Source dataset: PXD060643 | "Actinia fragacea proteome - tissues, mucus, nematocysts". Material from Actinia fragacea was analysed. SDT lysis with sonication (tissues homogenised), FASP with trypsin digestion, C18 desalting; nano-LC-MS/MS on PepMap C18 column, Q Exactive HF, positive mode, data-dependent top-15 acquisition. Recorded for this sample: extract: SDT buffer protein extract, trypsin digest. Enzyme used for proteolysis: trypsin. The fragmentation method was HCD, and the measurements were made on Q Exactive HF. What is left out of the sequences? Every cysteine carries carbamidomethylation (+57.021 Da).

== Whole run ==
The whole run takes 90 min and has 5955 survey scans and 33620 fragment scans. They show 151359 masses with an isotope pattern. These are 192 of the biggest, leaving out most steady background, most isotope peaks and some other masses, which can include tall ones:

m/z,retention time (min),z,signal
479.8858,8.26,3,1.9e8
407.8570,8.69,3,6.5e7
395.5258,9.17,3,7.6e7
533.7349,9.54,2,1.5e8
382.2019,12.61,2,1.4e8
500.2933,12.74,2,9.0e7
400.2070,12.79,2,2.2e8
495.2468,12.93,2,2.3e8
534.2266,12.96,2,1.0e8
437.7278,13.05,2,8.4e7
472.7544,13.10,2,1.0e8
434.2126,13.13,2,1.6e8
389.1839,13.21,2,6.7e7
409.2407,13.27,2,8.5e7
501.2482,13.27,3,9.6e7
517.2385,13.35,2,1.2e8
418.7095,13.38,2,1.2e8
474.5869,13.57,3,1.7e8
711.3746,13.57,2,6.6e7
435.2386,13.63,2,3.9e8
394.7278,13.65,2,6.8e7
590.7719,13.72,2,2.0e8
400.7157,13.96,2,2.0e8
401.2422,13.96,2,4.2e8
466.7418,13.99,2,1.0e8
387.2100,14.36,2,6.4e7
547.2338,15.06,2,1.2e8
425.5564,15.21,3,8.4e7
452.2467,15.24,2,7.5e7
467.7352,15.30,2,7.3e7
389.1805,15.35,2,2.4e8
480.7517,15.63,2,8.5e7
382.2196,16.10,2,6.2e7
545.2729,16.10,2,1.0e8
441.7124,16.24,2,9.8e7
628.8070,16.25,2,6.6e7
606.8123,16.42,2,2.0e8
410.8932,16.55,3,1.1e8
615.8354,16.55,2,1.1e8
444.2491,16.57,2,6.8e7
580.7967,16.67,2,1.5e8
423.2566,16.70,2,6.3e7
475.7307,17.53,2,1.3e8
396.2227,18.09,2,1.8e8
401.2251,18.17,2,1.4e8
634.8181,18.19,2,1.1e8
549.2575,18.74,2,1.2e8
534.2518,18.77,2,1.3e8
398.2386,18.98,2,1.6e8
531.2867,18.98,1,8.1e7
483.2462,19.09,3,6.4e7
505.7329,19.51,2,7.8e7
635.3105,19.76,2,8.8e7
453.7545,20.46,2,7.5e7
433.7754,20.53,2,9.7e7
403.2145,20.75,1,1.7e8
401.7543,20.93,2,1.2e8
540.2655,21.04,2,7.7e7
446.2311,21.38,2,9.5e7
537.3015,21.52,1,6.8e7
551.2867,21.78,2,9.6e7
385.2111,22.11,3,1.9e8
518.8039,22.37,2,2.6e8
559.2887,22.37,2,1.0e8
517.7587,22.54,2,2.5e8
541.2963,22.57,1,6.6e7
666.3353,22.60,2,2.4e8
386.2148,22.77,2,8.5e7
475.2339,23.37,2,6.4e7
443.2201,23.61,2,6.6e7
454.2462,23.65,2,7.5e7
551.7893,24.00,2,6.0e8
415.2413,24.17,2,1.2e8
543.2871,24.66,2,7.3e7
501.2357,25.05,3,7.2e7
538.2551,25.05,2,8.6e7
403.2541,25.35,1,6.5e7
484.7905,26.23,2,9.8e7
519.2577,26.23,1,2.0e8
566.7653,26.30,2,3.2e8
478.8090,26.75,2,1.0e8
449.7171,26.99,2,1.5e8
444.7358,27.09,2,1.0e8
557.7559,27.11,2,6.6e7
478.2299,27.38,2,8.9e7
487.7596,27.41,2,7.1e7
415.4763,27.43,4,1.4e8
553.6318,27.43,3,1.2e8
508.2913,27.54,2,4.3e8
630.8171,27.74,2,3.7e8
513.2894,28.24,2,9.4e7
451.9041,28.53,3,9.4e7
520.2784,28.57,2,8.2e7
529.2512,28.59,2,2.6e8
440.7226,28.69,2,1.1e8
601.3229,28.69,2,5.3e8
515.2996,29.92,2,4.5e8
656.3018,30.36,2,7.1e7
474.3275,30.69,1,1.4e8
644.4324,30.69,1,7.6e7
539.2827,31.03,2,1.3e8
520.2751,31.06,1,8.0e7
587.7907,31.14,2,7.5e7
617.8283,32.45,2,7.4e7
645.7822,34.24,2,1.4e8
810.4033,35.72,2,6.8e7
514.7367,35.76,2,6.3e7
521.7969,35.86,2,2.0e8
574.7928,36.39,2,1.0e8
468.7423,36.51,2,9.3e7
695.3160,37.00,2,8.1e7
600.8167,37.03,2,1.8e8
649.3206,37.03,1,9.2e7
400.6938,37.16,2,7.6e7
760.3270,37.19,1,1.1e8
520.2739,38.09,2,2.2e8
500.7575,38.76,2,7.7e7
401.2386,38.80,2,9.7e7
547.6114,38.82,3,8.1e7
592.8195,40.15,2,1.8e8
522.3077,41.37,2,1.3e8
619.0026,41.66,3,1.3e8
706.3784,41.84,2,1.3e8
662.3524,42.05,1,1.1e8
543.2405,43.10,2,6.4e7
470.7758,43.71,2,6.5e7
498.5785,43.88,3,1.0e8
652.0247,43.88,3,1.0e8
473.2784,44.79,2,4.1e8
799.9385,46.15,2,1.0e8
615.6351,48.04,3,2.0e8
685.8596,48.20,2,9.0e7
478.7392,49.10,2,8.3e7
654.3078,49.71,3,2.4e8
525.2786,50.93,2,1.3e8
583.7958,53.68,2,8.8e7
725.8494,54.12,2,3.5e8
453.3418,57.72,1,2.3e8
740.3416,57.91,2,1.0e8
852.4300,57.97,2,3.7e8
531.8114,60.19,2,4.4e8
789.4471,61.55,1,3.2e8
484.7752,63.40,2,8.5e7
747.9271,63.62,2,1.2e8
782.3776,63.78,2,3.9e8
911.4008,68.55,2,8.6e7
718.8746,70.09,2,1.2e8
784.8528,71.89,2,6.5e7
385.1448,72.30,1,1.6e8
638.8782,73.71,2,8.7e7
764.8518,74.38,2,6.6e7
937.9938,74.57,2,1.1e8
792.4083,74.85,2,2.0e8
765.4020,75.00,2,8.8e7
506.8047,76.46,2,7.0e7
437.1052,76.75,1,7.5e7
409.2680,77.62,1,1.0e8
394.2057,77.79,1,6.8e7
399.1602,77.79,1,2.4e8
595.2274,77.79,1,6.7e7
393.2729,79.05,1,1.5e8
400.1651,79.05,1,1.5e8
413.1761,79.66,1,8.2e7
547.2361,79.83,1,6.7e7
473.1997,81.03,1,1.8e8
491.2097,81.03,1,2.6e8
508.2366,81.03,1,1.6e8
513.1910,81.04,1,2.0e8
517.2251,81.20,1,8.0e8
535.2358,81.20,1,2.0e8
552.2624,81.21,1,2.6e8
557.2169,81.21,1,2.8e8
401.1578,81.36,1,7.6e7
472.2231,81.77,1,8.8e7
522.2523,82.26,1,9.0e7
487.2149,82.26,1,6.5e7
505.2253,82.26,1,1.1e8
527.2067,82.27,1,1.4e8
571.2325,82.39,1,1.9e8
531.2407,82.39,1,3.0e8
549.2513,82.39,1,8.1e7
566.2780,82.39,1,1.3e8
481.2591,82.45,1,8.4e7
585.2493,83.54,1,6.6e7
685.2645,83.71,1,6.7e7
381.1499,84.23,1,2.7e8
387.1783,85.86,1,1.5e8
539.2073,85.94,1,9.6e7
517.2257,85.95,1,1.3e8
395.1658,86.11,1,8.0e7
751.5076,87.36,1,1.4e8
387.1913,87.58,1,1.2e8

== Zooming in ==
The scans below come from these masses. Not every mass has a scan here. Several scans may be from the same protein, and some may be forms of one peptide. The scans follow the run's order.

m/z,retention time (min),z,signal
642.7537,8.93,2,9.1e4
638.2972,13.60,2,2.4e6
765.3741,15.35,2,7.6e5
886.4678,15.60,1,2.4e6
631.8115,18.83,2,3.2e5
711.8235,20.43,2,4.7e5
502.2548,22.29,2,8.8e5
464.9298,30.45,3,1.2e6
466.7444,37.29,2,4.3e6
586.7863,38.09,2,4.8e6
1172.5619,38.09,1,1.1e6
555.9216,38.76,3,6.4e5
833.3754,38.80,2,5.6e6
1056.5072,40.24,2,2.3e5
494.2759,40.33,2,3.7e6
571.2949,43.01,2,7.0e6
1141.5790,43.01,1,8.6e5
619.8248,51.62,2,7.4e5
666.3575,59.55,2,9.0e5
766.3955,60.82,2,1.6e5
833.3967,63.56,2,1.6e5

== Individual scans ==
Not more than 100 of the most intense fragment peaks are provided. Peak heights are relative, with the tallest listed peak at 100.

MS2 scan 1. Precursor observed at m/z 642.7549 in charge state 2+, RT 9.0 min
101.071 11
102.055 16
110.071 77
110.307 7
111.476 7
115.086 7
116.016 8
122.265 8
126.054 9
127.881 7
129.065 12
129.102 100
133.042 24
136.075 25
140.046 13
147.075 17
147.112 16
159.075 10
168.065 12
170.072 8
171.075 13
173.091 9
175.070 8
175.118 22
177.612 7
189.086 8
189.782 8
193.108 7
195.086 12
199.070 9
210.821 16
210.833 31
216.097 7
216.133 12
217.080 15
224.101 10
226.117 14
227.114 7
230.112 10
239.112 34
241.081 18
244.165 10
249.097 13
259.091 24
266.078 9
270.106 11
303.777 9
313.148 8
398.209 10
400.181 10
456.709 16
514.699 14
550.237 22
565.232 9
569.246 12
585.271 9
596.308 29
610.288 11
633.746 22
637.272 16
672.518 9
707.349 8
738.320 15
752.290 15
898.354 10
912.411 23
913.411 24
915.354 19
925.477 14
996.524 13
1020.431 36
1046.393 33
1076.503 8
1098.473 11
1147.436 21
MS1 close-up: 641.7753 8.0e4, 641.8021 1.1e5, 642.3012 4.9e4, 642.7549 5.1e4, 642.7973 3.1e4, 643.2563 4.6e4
Peaks accounted for: 110.071 = H immonium; 133.042 = C(cam) immonium; 136.075 = Y immonium; 175.118 = y(1); 239.112 = b(2); 514.699 = y(9)-18(2+); 550.237 = y(5); 633.746 = precursor-18(2+); 752.290 = y(7); 915.354 = y(8); 1046.393 = y(9); 1147.436 = y(10)
Matches:
* HTMYSDGACSR (confidence 0.99)
From: Amine oxidase (LOC116296883, A0A6P8HWT9, Actinia tenebrosa)

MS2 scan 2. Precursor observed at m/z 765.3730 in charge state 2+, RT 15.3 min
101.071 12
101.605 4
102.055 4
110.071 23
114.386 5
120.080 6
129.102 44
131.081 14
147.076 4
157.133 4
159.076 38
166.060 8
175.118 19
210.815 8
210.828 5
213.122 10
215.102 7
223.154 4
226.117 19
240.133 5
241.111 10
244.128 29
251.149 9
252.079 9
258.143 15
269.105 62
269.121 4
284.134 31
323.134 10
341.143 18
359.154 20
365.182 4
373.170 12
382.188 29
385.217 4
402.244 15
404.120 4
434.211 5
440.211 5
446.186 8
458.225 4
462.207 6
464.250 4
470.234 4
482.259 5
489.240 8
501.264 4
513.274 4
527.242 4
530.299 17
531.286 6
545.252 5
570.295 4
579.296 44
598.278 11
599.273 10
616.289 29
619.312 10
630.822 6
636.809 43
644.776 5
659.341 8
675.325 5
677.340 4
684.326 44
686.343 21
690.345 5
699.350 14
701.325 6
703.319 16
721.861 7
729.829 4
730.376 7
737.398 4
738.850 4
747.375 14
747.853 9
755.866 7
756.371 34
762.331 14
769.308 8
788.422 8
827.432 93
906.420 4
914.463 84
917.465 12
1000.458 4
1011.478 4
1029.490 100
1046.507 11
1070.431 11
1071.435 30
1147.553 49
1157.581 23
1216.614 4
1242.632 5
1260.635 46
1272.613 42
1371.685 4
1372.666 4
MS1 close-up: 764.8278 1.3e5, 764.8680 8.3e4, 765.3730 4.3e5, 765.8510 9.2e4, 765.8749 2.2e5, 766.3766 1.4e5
Peaks accounted for: 101.071 = Q immonium; 102.055 = E immonium; 131.081 = a(2); 159.076 = b(2); 175.118 = y(1); 215.102 = int VD; 240.133 = b(3)-18; 244.128 = int DK; 258.143 = b(3); 359.154 = int DKD; 373.170 = b(4); 385.217 = y(4)-17; 402.244 = y(4); 446.186 = int DKDS; 458.225 = int VDKD; 501.264 = b(5); 513.274 = y(5)-17; 530.299 = y(5); 570.295 = y(11)-18(2+); 579.296 = y(11)(2+); 598.278 = b(6)-18; 616.289 = b(6); 636.809 = y(12)(2+); 659.341 = y(6); 675.325 = a(7); 677.340 = y(13)-18(2+); 686.343 = y(13)(2+); 703.319 = b(7); 721.861 = y(14)(2+); 730.376 = y(7); 756.371 = precursor-18(2+); 827.432 = y(8); 914.463 = y(9); 1000.458 = b(10); 1011.478 = y(10)-18; 1029.490 = y(10); 1157.581 = y(11); 1272.613 = y(12); 1371.685 = y(13)
Matches:
* SAVDKDSPAEQGGLR (confidence 0.90)
From: Na(+)/H(+) exchange regulatory cofactor NHE-RF1-like (LOC116300885, A0A6P8IG82, Actinia tenebrosa)

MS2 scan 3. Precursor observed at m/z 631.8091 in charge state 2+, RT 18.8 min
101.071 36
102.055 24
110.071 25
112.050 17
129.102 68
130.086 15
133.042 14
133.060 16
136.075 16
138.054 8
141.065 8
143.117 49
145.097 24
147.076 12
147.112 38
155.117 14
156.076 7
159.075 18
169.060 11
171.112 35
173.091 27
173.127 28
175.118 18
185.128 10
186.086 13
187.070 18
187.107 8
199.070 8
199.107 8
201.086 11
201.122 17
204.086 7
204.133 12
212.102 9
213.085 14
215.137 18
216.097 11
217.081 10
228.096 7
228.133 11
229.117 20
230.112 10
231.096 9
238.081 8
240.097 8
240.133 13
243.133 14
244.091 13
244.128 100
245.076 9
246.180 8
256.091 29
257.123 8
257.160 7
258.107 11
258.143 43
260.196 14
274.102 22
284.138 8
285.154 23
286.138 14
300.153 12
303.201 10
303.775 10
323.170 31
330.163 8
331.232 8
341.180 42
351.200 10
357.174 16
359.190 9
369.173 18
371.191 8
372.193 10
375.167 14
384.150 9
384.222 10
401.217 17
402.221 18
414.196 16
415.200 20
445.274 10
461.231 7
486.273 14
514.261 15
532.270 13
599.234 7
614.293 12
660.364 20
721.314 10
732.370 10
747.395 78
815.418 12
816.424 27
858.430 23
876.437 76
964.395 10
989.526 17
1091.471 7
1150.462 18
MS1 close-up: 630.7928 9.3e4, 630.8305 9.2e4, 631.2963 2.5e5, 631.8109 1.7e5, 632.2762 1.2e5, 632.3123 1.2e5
Peaks accounted for: 101.071 = Q immonium; 102.055 = a(1); 129.102 = y(1)-18; 130.086 = y(1)-17; 147.112 = y(1); 159.075 = a(2); 169.060 = b(2)-18; 187.070 = b(2); 240.133 = int GSI-18; 256.091 = b(3)-18; 258.143 = int GSI; 260.196 = y(2); 274.102 = b(3); 330.163 = int SIE; 331.232 = y(3); 369.173 = b(4)-18; 445.274 = y(4); 660.364 = y(6); 747.395 = y(7); 858.430 = y(8)-18; 876.437 = y(8); 989.526 = y(9)
Matches:
* EGSIESSQNALK (confidence 0.99)
From: Amine oxidase (LOC116296883, A0A6P8HWT9, Actinia tenebrosa)

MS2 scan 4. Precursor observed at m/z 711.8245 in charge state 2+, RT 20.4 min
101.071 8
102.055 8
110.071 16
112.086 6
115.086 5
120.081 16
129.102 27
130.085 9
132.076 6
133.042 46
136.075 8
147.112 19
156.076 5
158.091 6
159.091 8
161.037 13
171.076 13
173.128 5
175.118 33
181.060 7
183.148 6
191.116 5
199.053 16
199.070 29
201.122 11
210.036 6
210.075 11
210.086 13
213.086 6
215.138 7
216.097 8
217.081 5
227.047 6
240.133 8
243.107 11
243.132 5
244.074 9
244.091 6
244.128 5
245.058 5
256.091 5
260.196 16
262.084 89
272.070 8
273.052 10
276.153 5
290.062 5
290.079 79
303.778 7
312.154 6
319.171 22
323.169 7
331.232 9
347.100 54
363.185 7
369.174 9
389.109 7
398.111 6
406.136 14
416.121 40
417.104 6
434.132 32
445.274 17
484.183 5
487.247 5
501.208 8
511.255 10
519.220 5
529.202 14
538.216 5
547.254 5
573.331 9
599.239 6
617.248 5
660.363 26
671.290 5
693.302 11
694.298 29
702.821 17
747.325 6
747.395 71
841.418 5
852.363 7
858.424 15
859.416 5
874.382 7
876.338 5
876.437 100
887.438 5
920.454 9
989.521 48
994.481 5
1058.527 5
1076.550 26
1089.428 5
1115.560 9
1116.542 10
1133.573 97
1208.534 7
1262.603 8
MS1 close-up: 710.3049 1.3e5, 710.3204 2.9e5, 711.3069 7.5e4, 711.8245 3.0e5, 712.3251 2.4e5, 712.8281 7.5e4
Against scan 3, the neutral mass is about 160.03 Da heavier. Recurring here: that scan's y(1), y(2), y(3), y(4), y(6), y(7), y(8) and y(9). Moved by the same mass: that scan's b(2) to 347.100 (b(3) here), b(3) to 434.132 (b(4) here).
Peaks accounted for: 101.071 = Q immonium; 102.055 = E immonium; 129.102 = y(1)-18; 130.085 = y(1)-17; 133.042 = a(1); 147.112 = y(1); 173.128 = int SI-28; 199.070 = int ES-18; 201.122 = int SI; 215.138 = int IE-28; 216.097 = int SQ; 217.081 = int ES; 243.107 = int QN; 243.132 = int IE; 260.196 = y(2); 262.084 = a(2); 272.070 = b(2)-18; 290.079 = b(2); 331.232 = y(3); 347.100 = b(3); 406.136 = a(4); 416.121 = b(4)-18; 434.132 = b(4); 445.274 = y(4); 529.202 = b(5)-18; 573.331 = y(5); 660.363 = y(6); 702.821 = precursor-18(2+); 747.395 = y(7); 858.424 = y(8)-18; 859.416 = y(8)-17; 876.437 = y(8); 989.521 = y(9); 1076.550 = y(10); 1115.560 = y(11)-18; 1116.542 = y(11)-17; 1133.573 = y(11); 1262.603 = y(12)
Matches:
* CEGSIESSQNALK (confidence 0.99)
From: Amine oxidase (LOC116296883, A0A6P8HWT9, Actinia tenebrosa)

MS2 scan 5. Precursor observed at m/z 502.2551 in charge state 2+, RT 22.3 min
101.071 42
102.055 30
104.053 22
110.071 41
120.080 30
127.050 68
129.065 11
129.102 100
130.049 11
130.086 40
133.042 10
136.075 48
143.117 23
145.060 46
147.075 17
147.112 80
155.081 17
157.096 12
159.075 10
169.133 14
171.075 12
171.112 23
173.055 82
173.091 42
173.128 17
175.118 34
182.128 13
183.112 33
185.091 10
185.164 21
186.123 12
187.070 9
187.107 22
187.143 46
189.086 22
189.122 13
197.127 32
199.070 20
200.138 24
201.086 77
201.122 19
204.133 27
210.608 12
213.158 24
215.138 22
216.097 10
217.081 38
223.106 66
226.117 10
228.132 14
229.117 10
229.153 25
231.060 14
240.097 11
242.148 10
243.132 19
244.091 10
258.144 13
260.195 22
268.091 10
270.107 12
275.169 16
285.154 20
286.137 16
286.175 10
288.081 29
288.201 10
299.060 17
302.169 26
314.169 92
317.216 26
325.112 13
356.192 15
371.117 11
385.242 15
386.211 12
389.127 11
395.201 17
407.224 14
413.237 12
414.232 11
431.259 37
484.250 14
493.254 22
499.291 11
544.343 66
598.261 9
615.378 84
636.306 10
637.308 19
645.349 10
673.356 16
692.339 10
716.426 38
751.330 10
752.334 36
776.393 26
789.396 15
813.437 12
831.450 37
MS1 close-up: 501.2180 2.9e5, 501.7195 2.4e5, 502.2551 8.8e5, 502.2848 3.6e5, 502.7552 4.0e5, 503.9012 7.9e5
Peaks accounted for: 129.102 = y(1)-18; 130.086 = y(1)-17; 145.060 = a(2); 147.112 = y(1); 173.055 = b(2); 260.195 = y(2); 285.154 = int LNG; 286.175 = int TAL; 288.081 = b(3); 317.216 = y(3); 356.192 = int ALNG; 371.117 = b(4)-18; 389.127 = b(4); 407.224 = y(8)-18(2+); 414.232 = y(4)-17; 431.259 = y(4); 544.343 = y(5); 615.378 = y(6); 716.426 = y(7); 813.437 = y(8)-18; 831.450 = y(8)
Matches:
* GDDTALNGIK (confidence 0.99)
From: Vitelline membrane outer layer protein 1 homolog (LOC116292777, A0A6P8HLZ2, Actinia tenebrosa)

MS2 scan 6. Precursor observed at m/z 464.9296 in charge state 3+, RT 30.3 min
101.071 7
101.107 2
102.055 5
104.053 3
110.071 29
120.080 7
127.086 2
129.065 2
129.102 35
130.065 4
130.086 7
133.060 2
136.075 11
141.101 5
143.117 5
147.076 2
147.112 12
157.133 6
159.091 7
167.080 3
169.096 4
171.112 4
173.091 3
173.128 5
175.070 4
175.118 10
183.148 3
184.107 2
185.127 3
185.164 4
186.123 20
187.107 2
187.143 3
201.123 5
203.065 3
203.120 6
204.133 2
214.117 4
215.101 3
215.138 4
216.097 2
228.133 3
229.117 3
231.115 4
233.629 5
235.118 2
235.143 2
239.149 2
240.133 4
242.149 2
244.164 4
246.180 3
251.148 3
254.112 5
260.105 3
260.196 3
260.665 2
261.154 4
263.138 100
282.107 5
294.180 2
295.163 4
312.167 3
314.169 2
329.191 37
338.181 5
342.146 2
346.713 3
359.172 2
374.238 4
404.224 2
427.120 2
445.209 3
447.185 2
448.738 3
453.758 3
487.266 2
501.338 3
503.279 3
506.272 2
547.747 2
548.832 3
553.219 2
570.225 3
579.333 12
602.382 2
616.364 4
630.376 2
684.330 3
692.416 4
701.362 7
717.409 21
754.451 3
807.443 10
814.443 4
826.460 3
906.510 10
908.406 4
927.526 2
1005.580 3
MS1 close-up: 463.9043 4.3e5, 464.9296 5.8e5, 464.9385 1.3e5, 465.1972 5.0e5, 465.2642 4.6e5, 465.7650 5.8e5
Peaks accounted for: 101.071 = Q immonium; 101.107 = a(1); 104.053 = M immonium; 110.071 = H immonium; 120.080 = b(2)-18(2+); 175.118 = y(1); 233.629 = y(4)(2+); 239.149 = b(2)-18; 240.133 = b(2)-17; 312.167 = y(3)-17; 314.169 = int VVD; 329.191 = y(3); 346.713 = y(6)(2+); 359.172 = int QMV; 404.224 = y(7)(2+); 445.209 = int MVVD; 453.758 = y(8)(2+); 487.266 = b(4); 579.333 = y(5); 684.330 = b(6)-17; 692.416 = y(6); 701.362 = b(6); 807.443 = y(7); 814.443 = b(7); 906.510 = y(8); 927.526 = b(8); 1005.580 = y(9)
Matches:
* KQMVVDILHPGR (confidence 0.99)
From: 40S ribosomal protein S24 (LOC116302886, A0A6P8IMU6, Actinia tenebrosa)

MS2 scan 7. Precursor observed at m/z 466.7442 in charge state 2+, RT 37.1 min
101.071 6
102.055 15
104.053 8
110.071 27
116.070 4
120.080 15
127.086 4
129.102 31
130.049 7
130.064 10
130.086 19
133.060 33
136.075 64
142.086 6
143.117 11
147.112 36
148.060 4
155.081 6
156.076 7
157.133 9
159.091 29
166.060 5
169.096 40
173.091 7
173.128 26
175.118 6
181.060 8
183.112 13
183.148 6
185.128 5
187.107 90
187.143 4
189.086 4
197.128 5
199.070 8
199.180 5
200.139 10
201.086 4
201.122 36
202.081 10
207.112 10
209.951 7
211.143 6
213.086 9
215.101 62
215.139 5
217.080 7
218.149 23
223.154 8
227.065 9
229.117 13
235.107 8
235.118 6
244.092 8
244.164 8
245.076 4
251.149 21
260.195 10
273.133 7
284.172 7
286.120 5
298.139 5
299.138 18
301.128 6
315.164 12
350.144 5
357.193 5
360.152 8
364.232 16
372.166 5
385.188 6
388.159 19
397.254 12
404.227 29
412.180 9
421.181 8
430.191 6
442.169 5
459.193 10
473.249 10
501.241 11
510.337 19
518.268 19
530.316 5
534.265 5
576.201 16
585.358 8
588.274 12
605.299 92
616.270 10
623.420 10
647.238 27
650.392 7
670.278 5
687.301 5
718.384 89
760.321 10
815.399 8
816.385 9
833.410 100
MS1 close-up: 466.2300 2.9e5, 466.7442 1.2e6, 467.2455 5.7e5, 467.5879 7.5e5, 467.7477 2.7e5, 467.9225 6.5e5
Peaks accounted for: 129.102 = y(1)-18; 130.086 = y(1)-17; 147.112 = y(1); 159.091 = W immonium; 187.107 = a(2); 200.139 = y(2)-18; 201.122 = y(2)-17; 202.081 = int SN; 215.101 = b(2); 218.149 = y(2); 229.117 = int DI; 273.133 = int NW-28; 301.128 = int NW; 315.164 = int ISN; 372.166 = int NWA; 388.159 = int SNW; 404.227 = y(3); 430.191 = int DISN; 459.193 = int SNWA; 501.241 = y(4)-17; 518.268 = y(4); 588.274 = y(5)-17; 605.299 = y(5); 718.384 = y(6); 815.399 = y(7)-18; 816.385 = y(7)-17; 833.410 = y(7)
Matches:
* VDISNWAK (confidence 0.99)
From: Amine oxidase (LOC116296883, A0A6P8HWT9, Actinia tenebrosa)

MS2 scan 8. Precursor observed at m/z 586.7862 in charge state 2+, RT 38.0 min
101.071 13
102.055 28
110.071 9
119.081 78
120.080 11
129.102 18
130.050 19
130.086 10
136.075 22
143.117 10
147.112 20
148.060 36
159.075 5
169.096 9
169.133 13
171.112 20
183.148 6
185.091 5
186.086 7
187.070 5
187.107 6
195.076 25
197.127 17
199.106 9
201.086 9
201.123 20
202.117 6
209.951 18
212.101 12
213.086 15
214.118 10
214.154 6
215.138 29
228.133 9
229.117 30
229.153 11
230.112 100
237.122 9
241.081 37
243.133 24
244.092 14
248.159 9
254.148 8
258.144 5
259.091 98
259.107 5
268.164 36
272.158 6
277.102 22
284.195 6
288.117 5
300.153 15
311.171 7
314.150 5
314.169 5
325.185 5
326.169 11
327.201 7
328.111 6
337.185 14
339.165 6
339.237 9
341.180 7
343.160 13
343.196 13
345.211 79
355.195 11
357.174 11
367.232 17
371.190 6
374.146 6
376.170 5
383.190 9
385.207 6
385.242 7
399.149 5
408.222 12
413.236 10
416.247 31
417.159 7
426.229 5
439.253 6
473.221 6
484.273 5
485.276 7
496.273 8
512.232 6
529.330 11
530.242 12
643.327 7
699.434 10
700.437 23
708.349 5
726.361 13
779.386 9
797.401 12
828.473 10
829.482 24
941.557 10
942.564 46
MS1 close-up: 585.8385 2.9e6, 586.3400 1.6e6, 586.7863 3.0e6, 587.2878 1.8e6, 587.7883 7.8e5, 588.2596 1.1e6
Peaks accounted for: 102.055 = E immonium; 130.050 = y(1)-18; 148.060 = y(1); 215.138 = a(2); 243.133 = b(2); 259.091 = y(2)-18; 277.102 = y(2); 376.170 = y(3); 512.232 = b(5)-18; 530.242 = b(5); 643.327 = y(6); 708.349 = b(7)-18; 726.361 = b(7); 779.386 = b(8)-18; 797.401 = b(8)
Matches:
* IEESAPVAVEE (confidence 0.99)
From: Na(+)/H(+) exchange regulatory cofactor NHE-RF1-like (LOC116300885, A0A6P8IG82, Actinia tenebrosa)

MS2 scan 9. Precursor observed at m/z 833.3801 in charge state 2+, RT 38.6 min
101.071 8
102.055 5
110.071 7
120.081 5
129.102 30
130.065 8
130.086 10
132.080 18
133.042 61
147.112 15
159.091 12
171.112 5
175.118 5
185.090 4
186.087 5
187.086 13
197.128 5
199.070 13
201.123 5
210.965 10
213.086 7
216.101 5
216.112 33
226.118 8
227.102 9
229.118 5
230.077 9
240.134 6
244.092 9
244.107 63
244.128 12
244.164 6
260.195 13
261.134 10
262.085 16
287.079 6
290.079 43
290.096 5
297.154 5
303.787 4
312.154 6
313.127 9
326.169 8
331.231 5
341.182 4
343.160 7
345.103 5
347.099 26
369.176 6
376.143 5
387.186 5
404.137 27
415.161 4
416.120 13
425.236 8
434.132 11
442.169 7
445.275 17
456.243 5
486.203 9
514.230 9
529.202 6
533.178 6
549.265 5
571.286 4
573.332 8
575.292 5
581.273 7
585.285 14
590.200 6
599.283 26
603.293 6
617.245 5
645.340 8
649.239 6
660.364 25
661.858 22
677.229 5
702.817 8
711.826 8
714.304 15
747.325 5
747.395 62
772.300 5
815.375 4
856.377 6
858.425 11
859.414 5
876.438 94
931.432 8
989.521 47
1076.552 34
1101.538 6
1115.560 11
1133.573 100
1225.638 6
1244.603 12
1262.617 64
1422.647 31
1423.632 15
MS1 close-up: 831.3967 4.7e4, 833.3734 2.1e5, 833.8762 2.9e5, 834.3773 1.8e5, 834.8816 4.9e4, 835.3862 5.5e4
Against scan 4, the neutral mass is about 243.11 Da heavier. The peaks in common include scan 4's y(5), y(6), y(7), y(8), y(9), y(10), y(11) and y(12). Moved by the same mass: that scan's b(2) to 533.178 (b(4) here), b(3) to 590.200 (b(5) here), b(4) to 677.229 (b(6) here).
Peaks accounted for: 101.071 = Q immonium; 102.055 = E immonium; 129.102 = y(1)-18; 130.086 = y(1)-17; 133.042 = C(cam) immonium; 147.112 = y(1); 159.091 = W immonium; 186.087 = int NA; 201.123 = int SI; 216.112 = a(2); 244.107 = b(2); 260.195 = y(2); 262.085 = int CE-28; 290.079 = int CE; 331.231 = y(3); 347.099 = int CEG; 376.143 = a(3); 387.186 = int EGSI; 404.137 = b(3); 434.132 = int CEGS; 445.275 = y(4); 533.178 = b(4); 573.332 = y(5); 590.200 = b(5); 649.239 = a(6); 660.364 = y(6); 677.229 = b(6); 702.817 = y(13)-18(2+); 711.826 = y(13)(2+); 747.395 = y(7); 772.300 = b(7)-18; 858.425 = y(8)-18; 859.414 = y(8)-17; 876.438 = y(8); 989.521 = y(9); 1076.552 = y(10); 1115.560 = y(11)-18; 1133.573 = y(11); 1244.603 = y(12)-18; 1262.617 = y(12); 1422.647 = y(13)
Matches:
* GWCEGSIESSQNALK (confidence 0.99)
From: Amine oxidase (LOC116296883, A0A6P8HWT9, Actinia tenebrosa)

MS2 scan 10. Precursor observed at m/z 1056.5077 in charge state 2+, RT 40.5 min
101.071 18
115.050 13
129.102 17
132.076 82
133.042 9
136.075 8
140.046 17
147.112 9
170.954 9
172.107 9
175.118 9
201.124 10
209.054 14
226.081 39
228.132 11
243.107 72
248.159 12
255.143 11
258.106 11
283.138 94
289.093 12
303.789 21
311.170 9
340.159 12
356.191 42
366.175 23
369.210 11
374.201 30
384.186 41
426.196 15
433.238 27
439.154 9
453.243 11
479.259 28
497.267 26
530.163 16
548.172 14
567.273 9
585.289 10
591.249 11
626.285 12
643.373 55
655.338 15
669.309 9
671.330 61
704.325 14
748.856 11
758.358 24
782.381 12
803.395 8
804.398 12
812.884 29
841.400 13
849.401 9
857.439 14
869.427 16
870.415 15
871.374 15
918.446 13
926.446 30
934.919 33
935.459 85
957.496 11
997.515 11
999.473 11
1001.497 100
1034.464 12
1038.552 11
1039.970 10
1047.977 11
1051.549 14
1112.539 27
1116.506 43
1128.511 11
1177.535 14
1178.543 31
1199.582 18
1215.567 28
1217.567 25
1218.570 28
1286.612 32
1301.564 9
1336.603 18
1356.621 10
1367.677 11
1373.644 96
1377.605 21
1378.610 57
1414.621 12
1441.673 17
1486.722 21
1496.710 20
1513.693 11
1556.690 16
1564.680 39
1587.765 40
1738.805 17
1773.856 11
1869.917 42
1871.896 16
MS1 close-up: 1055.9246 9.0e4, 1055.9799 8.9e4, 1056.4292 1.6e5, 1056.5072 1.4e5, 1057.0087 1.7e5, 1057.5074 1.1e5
Peaks accounted for: 101.071 = Q immonium; 226.081 = b(2)-17; 228.132 = y(3)-18; 243.107 = b(2); 283.138 = int QPG; 340.159 = b(3); 356.191 = y(4)-18; 374.201 = y(4); 384.186 = int PGQT; 426.196 = int PAEQ; 497.267 = int PGQTI; 626.285 = b(6); 669.309 = b(13)-17(2+); 671.330 = y(7); 758.358 = y(8); 849.401 = y(17)-18(2+); 926.446 = y(19)-18(2+); 935.459 = y(19)(2+); 999.473 = y(20)(2+); 1001.497 = y(10); 1047.977 = precursor-17(2+); 1116.506 = y(11); 1215.567 = y(12); 1286.612 = y(13); 1356.621 = y(14)-17; 1373.644 = y(14); 1441.673 = b(14); 1486.722 = y(15); 1587.765 = y(16); 1738.805 = b(17); 1869.917 = y(19)
Matches:
* NQPGQTISAVDKDSPAEQGGL (confidence 0.99)
From: Na(+)/H(+) exchange regulatory cofactor NHE-RF1-like (LOC116300885, A0A6P8IG82, Actinia tenebrosa)

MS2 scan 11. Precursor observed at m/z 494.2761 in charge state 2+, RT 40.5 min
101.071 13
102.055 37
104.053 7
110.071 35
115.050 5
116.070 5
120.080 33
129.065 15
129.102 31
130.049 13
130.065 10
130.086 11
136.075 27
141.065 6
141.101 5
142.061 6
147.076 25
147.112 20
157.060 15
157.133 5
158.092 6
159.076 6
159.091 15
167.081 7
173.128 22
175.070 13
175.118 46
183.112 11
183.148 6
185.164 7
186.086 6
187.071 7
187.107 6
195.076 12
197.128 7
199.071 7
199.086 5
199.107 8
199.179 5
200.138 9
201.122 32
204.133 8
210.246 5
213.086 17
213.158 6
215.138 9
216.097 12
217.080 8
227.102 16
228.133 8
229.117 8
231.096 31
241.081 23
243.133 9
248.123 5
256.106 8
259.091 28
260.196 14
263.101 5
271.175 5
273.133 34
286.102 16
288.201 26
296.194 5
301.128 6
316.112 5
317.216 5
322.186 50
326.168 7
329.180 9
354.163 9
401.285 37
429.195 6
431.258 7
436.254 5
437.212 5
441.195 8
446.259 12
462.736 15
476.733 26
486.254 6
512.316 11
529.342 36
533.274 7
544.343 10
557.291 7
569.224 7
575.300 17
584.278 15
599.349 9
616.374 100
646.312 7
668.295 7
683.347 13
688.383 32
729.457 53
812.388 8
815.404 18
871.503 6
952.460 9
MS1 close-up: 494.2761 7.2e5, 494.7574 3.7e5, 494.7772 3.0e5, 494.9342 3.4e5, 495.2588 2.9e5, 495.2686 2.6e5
Peaks accounted for: 101.071 = Q immonium; 102.055 = a(1); 158.092 = y(1)-17; 175.118 = y(1); 231.096 = a(2); 241.081 = b(2)-18; 259.091 = b(2); 271.175 = y(2)-17; 288.201 = y(2); 329.180 = int LSQ; 354.163 = b(3)-18; 401.285 = y(3); 441.195 = b(4)-18; 512.316 = y(4)-17; 529.342 = y(4); 599.349 = y(5)-17; 616.374 = y(5); 729.457 = y(6)
Matches:
* EELSQLIR (confidence 0.99)
From: Amine oxidase (LOC116296883, A0A6P8HWT9, Actinia tenebrosa)

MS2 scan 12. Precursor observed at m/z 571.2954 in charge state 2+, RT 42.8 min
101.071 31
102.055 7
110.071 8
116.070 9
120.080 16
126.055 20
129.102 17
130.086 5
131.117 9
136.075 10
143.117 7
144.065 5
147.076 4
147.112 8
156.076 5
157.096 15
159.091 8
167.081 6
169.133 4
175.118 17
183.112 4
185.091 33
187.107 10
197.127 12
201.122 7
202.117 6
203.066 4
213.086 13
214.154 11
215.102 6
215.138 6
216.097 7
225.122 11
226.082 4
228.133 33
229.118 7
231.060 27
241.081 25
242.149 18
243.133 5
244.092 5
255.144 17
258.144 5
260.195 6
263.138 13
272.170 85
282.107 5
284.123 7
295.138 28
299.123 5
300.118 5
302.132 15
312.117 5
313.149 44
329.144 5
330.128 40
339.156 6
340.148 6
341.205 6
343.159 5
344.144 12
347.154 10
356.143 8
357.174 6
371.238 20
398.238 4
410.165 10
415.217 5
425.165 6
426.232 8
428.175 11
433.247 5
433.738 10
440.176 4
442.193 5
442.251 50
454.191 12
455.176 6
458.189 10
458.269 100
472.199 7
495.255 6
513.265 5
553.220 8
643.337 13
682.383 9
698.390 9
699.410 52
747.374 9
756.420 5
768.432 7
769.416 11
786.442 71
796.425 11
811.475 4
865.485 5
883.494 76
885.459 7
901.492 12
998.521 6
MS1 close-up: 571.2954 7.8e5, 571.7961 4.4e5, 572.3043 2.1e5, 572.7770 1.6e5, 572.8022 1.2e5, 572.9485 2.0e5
Peaks accounted for: 101.071 = Q immonium; 116.070 = a(1); 144.065 = b(1); 157.096 = int PS-28; 167.081 = int PS-18; 169.133 = int VP-28; 175.118 = y(1); 183.112 = int IS-18; 185.091 = int PS; 187.107 = int SV; 197.127 = int VP; 201.122 = int IS; 213.086 = int DP; 214.154 = int QI-28; 216.097 = int SQ; 241.081 = b(2)-18; 242.149 = int QI; 255.144 = y(2)-17; 272.170 = y(2); 282.107 = int DPS-18; 295.138 = int PSQ-18; 300.118 = int DPS; 313.149 = int PSQ; 341.205 = y(6)-18(2+); 356.143 = b(3); 371.238 = y(3); 425.165 = b(4)-18; 426.232 = int PSQI; 428.175 = int DPSQ; 433.247 = y(8)-18(2+); 433.738 = y(8)-17(2+); 442.251 = y(8)(2+); 458.269 = y(4); 513.265 = int PSQIS; 553.220 = b(5)-18; 682.383 = y(6)-17; 699.410 = y(6); 768.432 = y(7)-18; 769.416 = y(7)-17; 786.442 = y(7); 865.485 = y(8)-18; 883.494 = y(8); 998.521 = y(9)
Matches:
* (+42.01)-TDPSQISVPR (confidence 0.99)
From: Na(+)/H(+) exchange regulatory cofactor NHE-RF1-like (LOC116300885, A0A6P8IG82, Actinia tenebrosa)

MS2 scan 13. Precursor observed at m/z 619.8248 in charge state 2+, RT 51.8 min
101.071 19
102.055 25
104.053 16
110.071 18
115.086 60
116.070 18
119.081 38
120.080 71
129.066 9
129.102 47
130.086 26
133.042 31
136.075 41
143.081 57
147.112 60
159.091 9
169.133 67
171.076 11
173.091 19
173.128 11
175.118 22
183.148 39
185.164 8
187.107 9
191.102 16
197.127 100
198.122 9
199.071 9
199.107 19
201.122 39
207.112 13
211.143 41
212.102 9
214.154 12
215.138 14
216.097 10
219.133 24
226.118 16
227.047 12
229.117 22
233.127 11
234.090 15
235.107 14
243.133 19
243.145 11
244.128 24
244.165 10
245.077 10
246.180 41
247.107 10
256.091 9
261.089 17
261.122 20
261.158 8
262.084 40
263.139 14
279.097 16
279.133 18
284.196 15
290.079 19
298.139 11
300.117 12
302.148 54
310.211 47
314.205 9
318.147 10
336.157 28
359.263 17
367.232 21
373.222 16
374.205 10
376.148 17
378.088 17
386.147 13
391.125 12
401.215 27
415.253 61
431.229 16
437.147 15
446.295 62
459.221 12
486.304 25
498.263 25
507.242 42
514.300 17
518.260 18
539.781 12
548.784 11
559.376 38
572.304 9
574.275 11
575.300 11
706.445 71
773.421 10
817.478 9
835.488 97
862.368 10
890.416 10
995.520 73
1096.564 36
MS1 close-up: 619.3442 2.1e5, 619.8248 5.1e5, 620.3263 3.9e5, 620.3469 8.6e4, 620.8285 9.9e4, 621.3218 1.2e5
Peaks accounted for: 102.055 = E immonium; 115.086 = a(2); 120.080 = F immonium; 129.102 = y(1)-18; 130.086 = y(1)-17; 133.042 = C(cam) immonium; 143.081 = b(2); 147.112 = y(1); 226.118 = b(3)-18; 244.128 = b(3); 246.180 = y(2); 314.205 = int LSI; 359.263 = y(3); 386.147 = b(4)-18; 391.125 = int TCE; 437.147 = int CEF; 446.295 = y(4); 498.263 = y(8)(2+); 539.781 = y(9)-18(2+); 548.784 = y(9)(2+); 559.376 = y(5); 575.300 = y(10)-18(2+); 706.445 = y(6); 817.478 = y(7)-18; 835.488 = y(7); 862.368 = b(8)-18; 995.520 = y(8); 1096.564 = y(9)
Matches:
* AATCEFLSIVK (confidence 0.99)
From: Acyl-CoA-binding domain-containing protein 6 (LOC116296912, A0A6P8I758, Actinia tenebrosa)

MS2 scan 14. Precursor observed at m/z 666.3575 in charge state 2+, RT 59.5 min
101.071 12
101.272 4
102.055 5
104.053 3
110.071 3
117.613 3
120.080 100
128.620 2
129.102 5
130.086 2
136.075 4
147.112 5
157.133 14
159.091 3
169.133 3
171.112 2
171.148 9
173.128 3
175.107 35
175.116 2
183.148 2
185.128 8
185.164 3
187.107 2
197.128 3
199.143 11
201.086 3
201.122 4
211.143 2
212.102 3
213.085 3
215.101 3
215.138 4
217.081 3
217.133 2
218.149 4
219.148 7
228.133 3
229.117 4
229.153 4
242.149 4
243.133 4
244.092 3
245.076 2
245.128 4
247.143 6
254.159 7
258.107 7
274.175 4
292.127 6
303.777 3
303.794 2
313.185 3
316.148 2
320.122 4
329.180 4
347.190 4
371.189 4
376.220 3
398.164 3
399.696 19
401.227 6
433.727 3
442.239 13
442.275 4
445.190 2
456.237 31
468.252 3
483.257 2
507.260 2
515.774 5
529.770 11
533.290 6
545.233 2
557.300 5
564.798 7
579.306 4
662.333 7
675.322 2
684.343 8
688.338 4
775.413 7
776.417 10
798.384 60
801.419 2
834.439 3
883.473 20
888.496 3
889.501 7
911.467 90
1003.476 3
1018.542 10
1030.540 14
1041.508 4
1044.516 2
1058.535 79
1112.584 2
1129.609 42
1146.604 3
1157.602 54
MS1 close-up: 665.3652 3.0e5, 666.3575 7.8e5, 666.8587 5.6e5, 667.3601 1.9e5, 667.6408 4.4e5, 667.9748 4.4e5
Peaks accounted for: 102.055 = E immonium; 120.080 = F immonium; 171.148 = int VV-28; 175.107 = y(2); 199.143 = int VV; 217.133 = int PF-28; 219.148 = int FV-28; 228.133 = int NI; 244.092 = int EN; 245.128 = int PF; 247.143 = int FV; 254.159 = b(2); 274.175 = y(3); 398.164 = int PGEN; 399.696 = b(7)(2+); 401.227 = b(3); 456.237 = b(8)(2+); 529.770 = b(9)(2+); 579.306 = b(10)(2+); 684.343 = b(6); 798.384 = b(7); 883.473 = a(8); 911.467 = b(8); 1030.540 = a(9); 1041.508 = b(9)-17; 1058.535 = b(9); 1129.609 = a(10); 1157.602 = b(10)
Matches:
* RPFPGENIFVVG (confidence 0.99)
From: Amine oxidase (LOC116296883, A0A6P8HWT9, Actinia tenebrosa)

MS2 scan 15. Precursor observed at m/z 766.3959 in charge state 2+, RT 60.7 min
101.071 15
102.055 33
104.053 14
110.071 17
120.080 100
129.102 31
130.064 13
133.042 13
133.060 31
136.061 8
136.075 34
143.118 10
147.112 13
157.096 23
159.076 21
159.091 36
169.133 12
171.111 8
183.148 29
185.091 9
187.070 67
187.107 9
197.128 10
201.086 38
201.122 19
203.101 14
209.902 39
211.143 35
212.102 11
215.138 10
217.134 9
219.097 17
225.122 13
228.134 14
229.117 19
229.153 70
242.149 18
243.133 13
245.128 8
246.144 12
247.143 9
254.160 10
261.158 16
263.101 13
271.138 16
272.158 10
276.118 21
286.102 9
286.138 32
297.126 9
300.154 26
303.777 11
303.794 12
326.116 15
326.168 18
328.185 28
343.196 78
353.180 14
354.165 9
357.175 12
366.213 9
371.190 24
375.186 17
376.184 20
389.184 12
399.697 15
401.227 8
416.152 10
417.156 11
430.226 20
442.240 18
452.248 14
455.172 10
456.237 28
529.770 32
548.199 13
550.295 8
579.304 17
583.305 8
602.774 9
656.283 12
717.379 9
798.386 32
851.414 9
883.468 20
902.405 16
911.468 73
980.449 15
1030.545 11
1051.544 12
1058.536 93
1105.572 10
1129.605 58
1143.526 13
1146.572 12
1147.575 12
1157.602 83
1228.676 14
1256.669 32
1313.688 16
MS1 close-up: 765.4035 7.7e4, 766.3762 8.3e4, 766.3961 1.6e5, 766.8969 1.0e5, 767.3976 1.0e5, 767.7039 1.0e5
Against scan 14, this peptide measures about 200.08 Da heavier. The peaks in common include that scan's b(7), b(7)(2+), b(8), b(8)(2+), b(9), b(9)(2+), b(10) and b(10)(2+). Moved by the same mass: scan 14's y(2) to 375.186 (y(4) here).
Peaks accounted for: 102.055 = E immonium; 120.080 = F immonium; 201.086 = y(2)-18; 219.097 = y(2); 254.160 = b(2); 276.118 = y(3); 286.138 = int VGE; 357.175 = y(4)-18; 375.186 = y(4); 399.697 = b(7)(2+); 401.227 = b(3); 456.237 = b(8)(2+); 529.770 = b(9)(2+); 579.304 = b(10)(2+); 798.386 = b(7); 883.468 = a(8); 911.468 = b(8); 1030.545 = a(9); 1058.536 = b(9); 1129.605 = a(10); 1157.602 = b(10); 1228.676 = a(11); 1256.669 = b(11); 1313.688 = b(12)
Matches:
* RPFPGENIFVVGEA (confidence 0.99)
From: Amine oxidase (LOC116296883, A0A6P8HWT9, Actinia tenebrosa)

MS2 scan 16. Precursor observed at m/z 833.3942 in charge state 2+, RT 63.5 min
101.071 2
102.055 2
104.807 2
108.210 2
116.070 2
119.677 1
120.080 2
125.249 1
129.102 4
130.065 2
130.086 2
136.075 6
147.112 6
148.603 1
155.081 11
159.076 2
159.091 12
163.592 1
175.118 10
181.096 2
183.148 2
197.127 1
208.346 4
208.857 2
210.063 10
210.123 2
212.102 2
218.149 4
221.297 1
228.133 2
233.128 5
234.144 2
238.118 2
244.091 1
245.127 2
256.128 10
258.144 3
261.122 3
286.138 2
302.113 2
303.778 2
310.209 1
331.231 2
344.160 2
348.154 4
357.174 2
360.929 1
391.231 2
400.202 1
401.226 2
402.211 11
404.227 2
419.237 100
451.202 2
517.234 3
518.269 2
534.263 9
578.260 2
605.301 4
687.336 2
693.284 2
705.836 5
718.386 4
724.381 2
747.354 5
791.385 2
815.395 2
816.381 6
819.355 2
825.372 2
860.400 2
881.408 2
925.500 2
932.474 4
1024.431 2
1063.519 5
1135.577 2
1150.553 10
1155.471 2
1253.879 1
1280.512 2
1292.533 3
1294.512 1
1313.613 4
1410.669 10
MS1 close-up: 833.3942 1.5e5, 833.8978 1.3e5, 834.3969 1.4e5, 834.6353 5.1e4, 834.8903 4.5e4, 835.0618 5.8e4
Relative to scan 7, the neutral mass is about 733.30 Da heavier. The peaks in common include that scan's y(1), y(2), y(3), y(4), y(5) and y(6).
Peaks accounted for: 129.102 = y(1)-18; 130.086 = y(1)-17; 136.075 = Y immonium; 147.112 = y(1); 155.081 = b(2); 159.091 = W immonium; 218.149 = y(2); 228.133 = a(3); 238.118 = b(3)-18; 256.128 = b(3); 348.154 = int PYS; 404.227 = y(3); 518.269 = y(4); 578.260 = int PYSMV; 605.301 = y(5); 693.284 = int PYSMVD; 705.836 = y(12)(2+); 718.386 = y(6); 747.354 = y(13)-18(2+); 815.395 = y(7)-18; 816.381 = y(7)-17; 932.474 = y(8); 1063.519 = y(9); 1150.553 = y(10); 1313.613 = y(11); 1410.669 = y(12)
Matches:
* PGTPYSMVDISNWAK (confidence 0.99)
From: Amine oxidase (LOC116296883, A0A6P8HWT9, Actinia tenebrosa)

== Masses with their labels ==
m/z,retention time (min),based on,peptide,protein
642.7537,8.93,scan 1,HTMYSDGACSR,Amine oxidase (A0A6P8HWT9)
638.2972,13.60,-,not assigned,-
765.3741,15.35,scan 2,SAVDKDSPAEQGGLR,Na(+)/H(+) exchange regulatory cofactor NHE-RF1-like (A0A6P8IG82)
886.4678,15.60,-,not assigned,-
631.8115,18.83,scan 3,EGSIESSQNALK,Amine oxidase (A0A6P8HWT9)
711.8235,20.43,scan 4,CEGSIESSQNALK,Amine oxidase (A0A6P8HWT9)
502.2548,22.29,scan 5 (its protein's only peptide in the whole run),GDDTALNGIK,Vitelline membrane outer layer protein 1 homolog (A0A6P8HLZ2) (rests on one peptide)
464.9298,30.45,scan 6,KQMVVDILHPGR,40S ribosomal protein S24 (A0A6P8IMU6)
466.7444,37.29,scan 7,VDISNWAK,Amine oxidase (A0A6P8HWT9)
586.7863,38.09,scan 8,IEESAPVAVEE,Na(+)/H(+) exchange regulatory cofactor NHE-RF1-like (A0A6P8IG82)
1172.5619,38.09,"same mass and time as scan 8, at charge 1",IEESAPVAVEE,Na(+)/H(+) exchange regulatory cofactor NHE-RF1-like (A0A6P8IG82)
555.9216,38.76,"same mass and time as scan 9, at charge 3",GWCEGSIESSQNALK,Amine oxidase (A0A6P8HWT9)
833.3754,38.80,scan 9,GWCEGSIESSQNALK,Amine oxidase (A0A6P8HWT9)
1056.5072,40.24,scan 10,NQPGQTISAVDKDSPAEQGGL,Na(+)/H(+) exchange regulatory cofactor NHE-RF1-like (A0A6P8IG82)
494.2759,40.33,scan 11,EELSQLIR,Amine oxidase (A0A6P8HWT9)
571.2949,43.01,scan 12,(+42.01)-TDPSQISVPR,Na(+)/H(+) exchange regulatory cofactor NHE-RF1-like (A0A6P8IG82)
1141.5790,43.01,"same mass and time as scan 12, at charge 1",(+42.01)-TDPSQISVPR,Na(+)/H(+) exchange regulatory cofactor NHE-RF1-like (A0A6P8IG82)
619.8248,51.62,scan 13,AATCEFLSIVK,Acyl-CoA-binding domain-containing protein 6 (A0A6P8I758)
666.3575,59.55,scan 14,RPFPGENIFVVG,Amine oxidase (A0A6P8HWT9)
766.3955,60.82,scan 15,RPFPGENIFVVGEA,Amine oxidase (A0A6P8HWT9)
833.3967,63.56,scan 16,PGTPYSMVDISNWAK,Amine oxidase (A0A6P8HWT9)

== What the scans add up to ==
- Scans 1, 3, 4, 7, 9, 11, 14, 15 and 16: 9 peptides of Amine oxidase (LOC116296883, A0A6P8HWT9, Actinia tenebrosa). These scans cover residues 422-432, 481-509, 515-529 and 550-557 of its 564 residues.
- Scans 2, 8, 10 and 12: 4 peptides of Na(+)/H(+) exchange regulatory cofactor NHE-RF1-like (LOC116300885, A0A6P8IG82, Actinia tenebrosa). These scans cover residues 2-11, 31-52 and 140-150 of its 272 residues.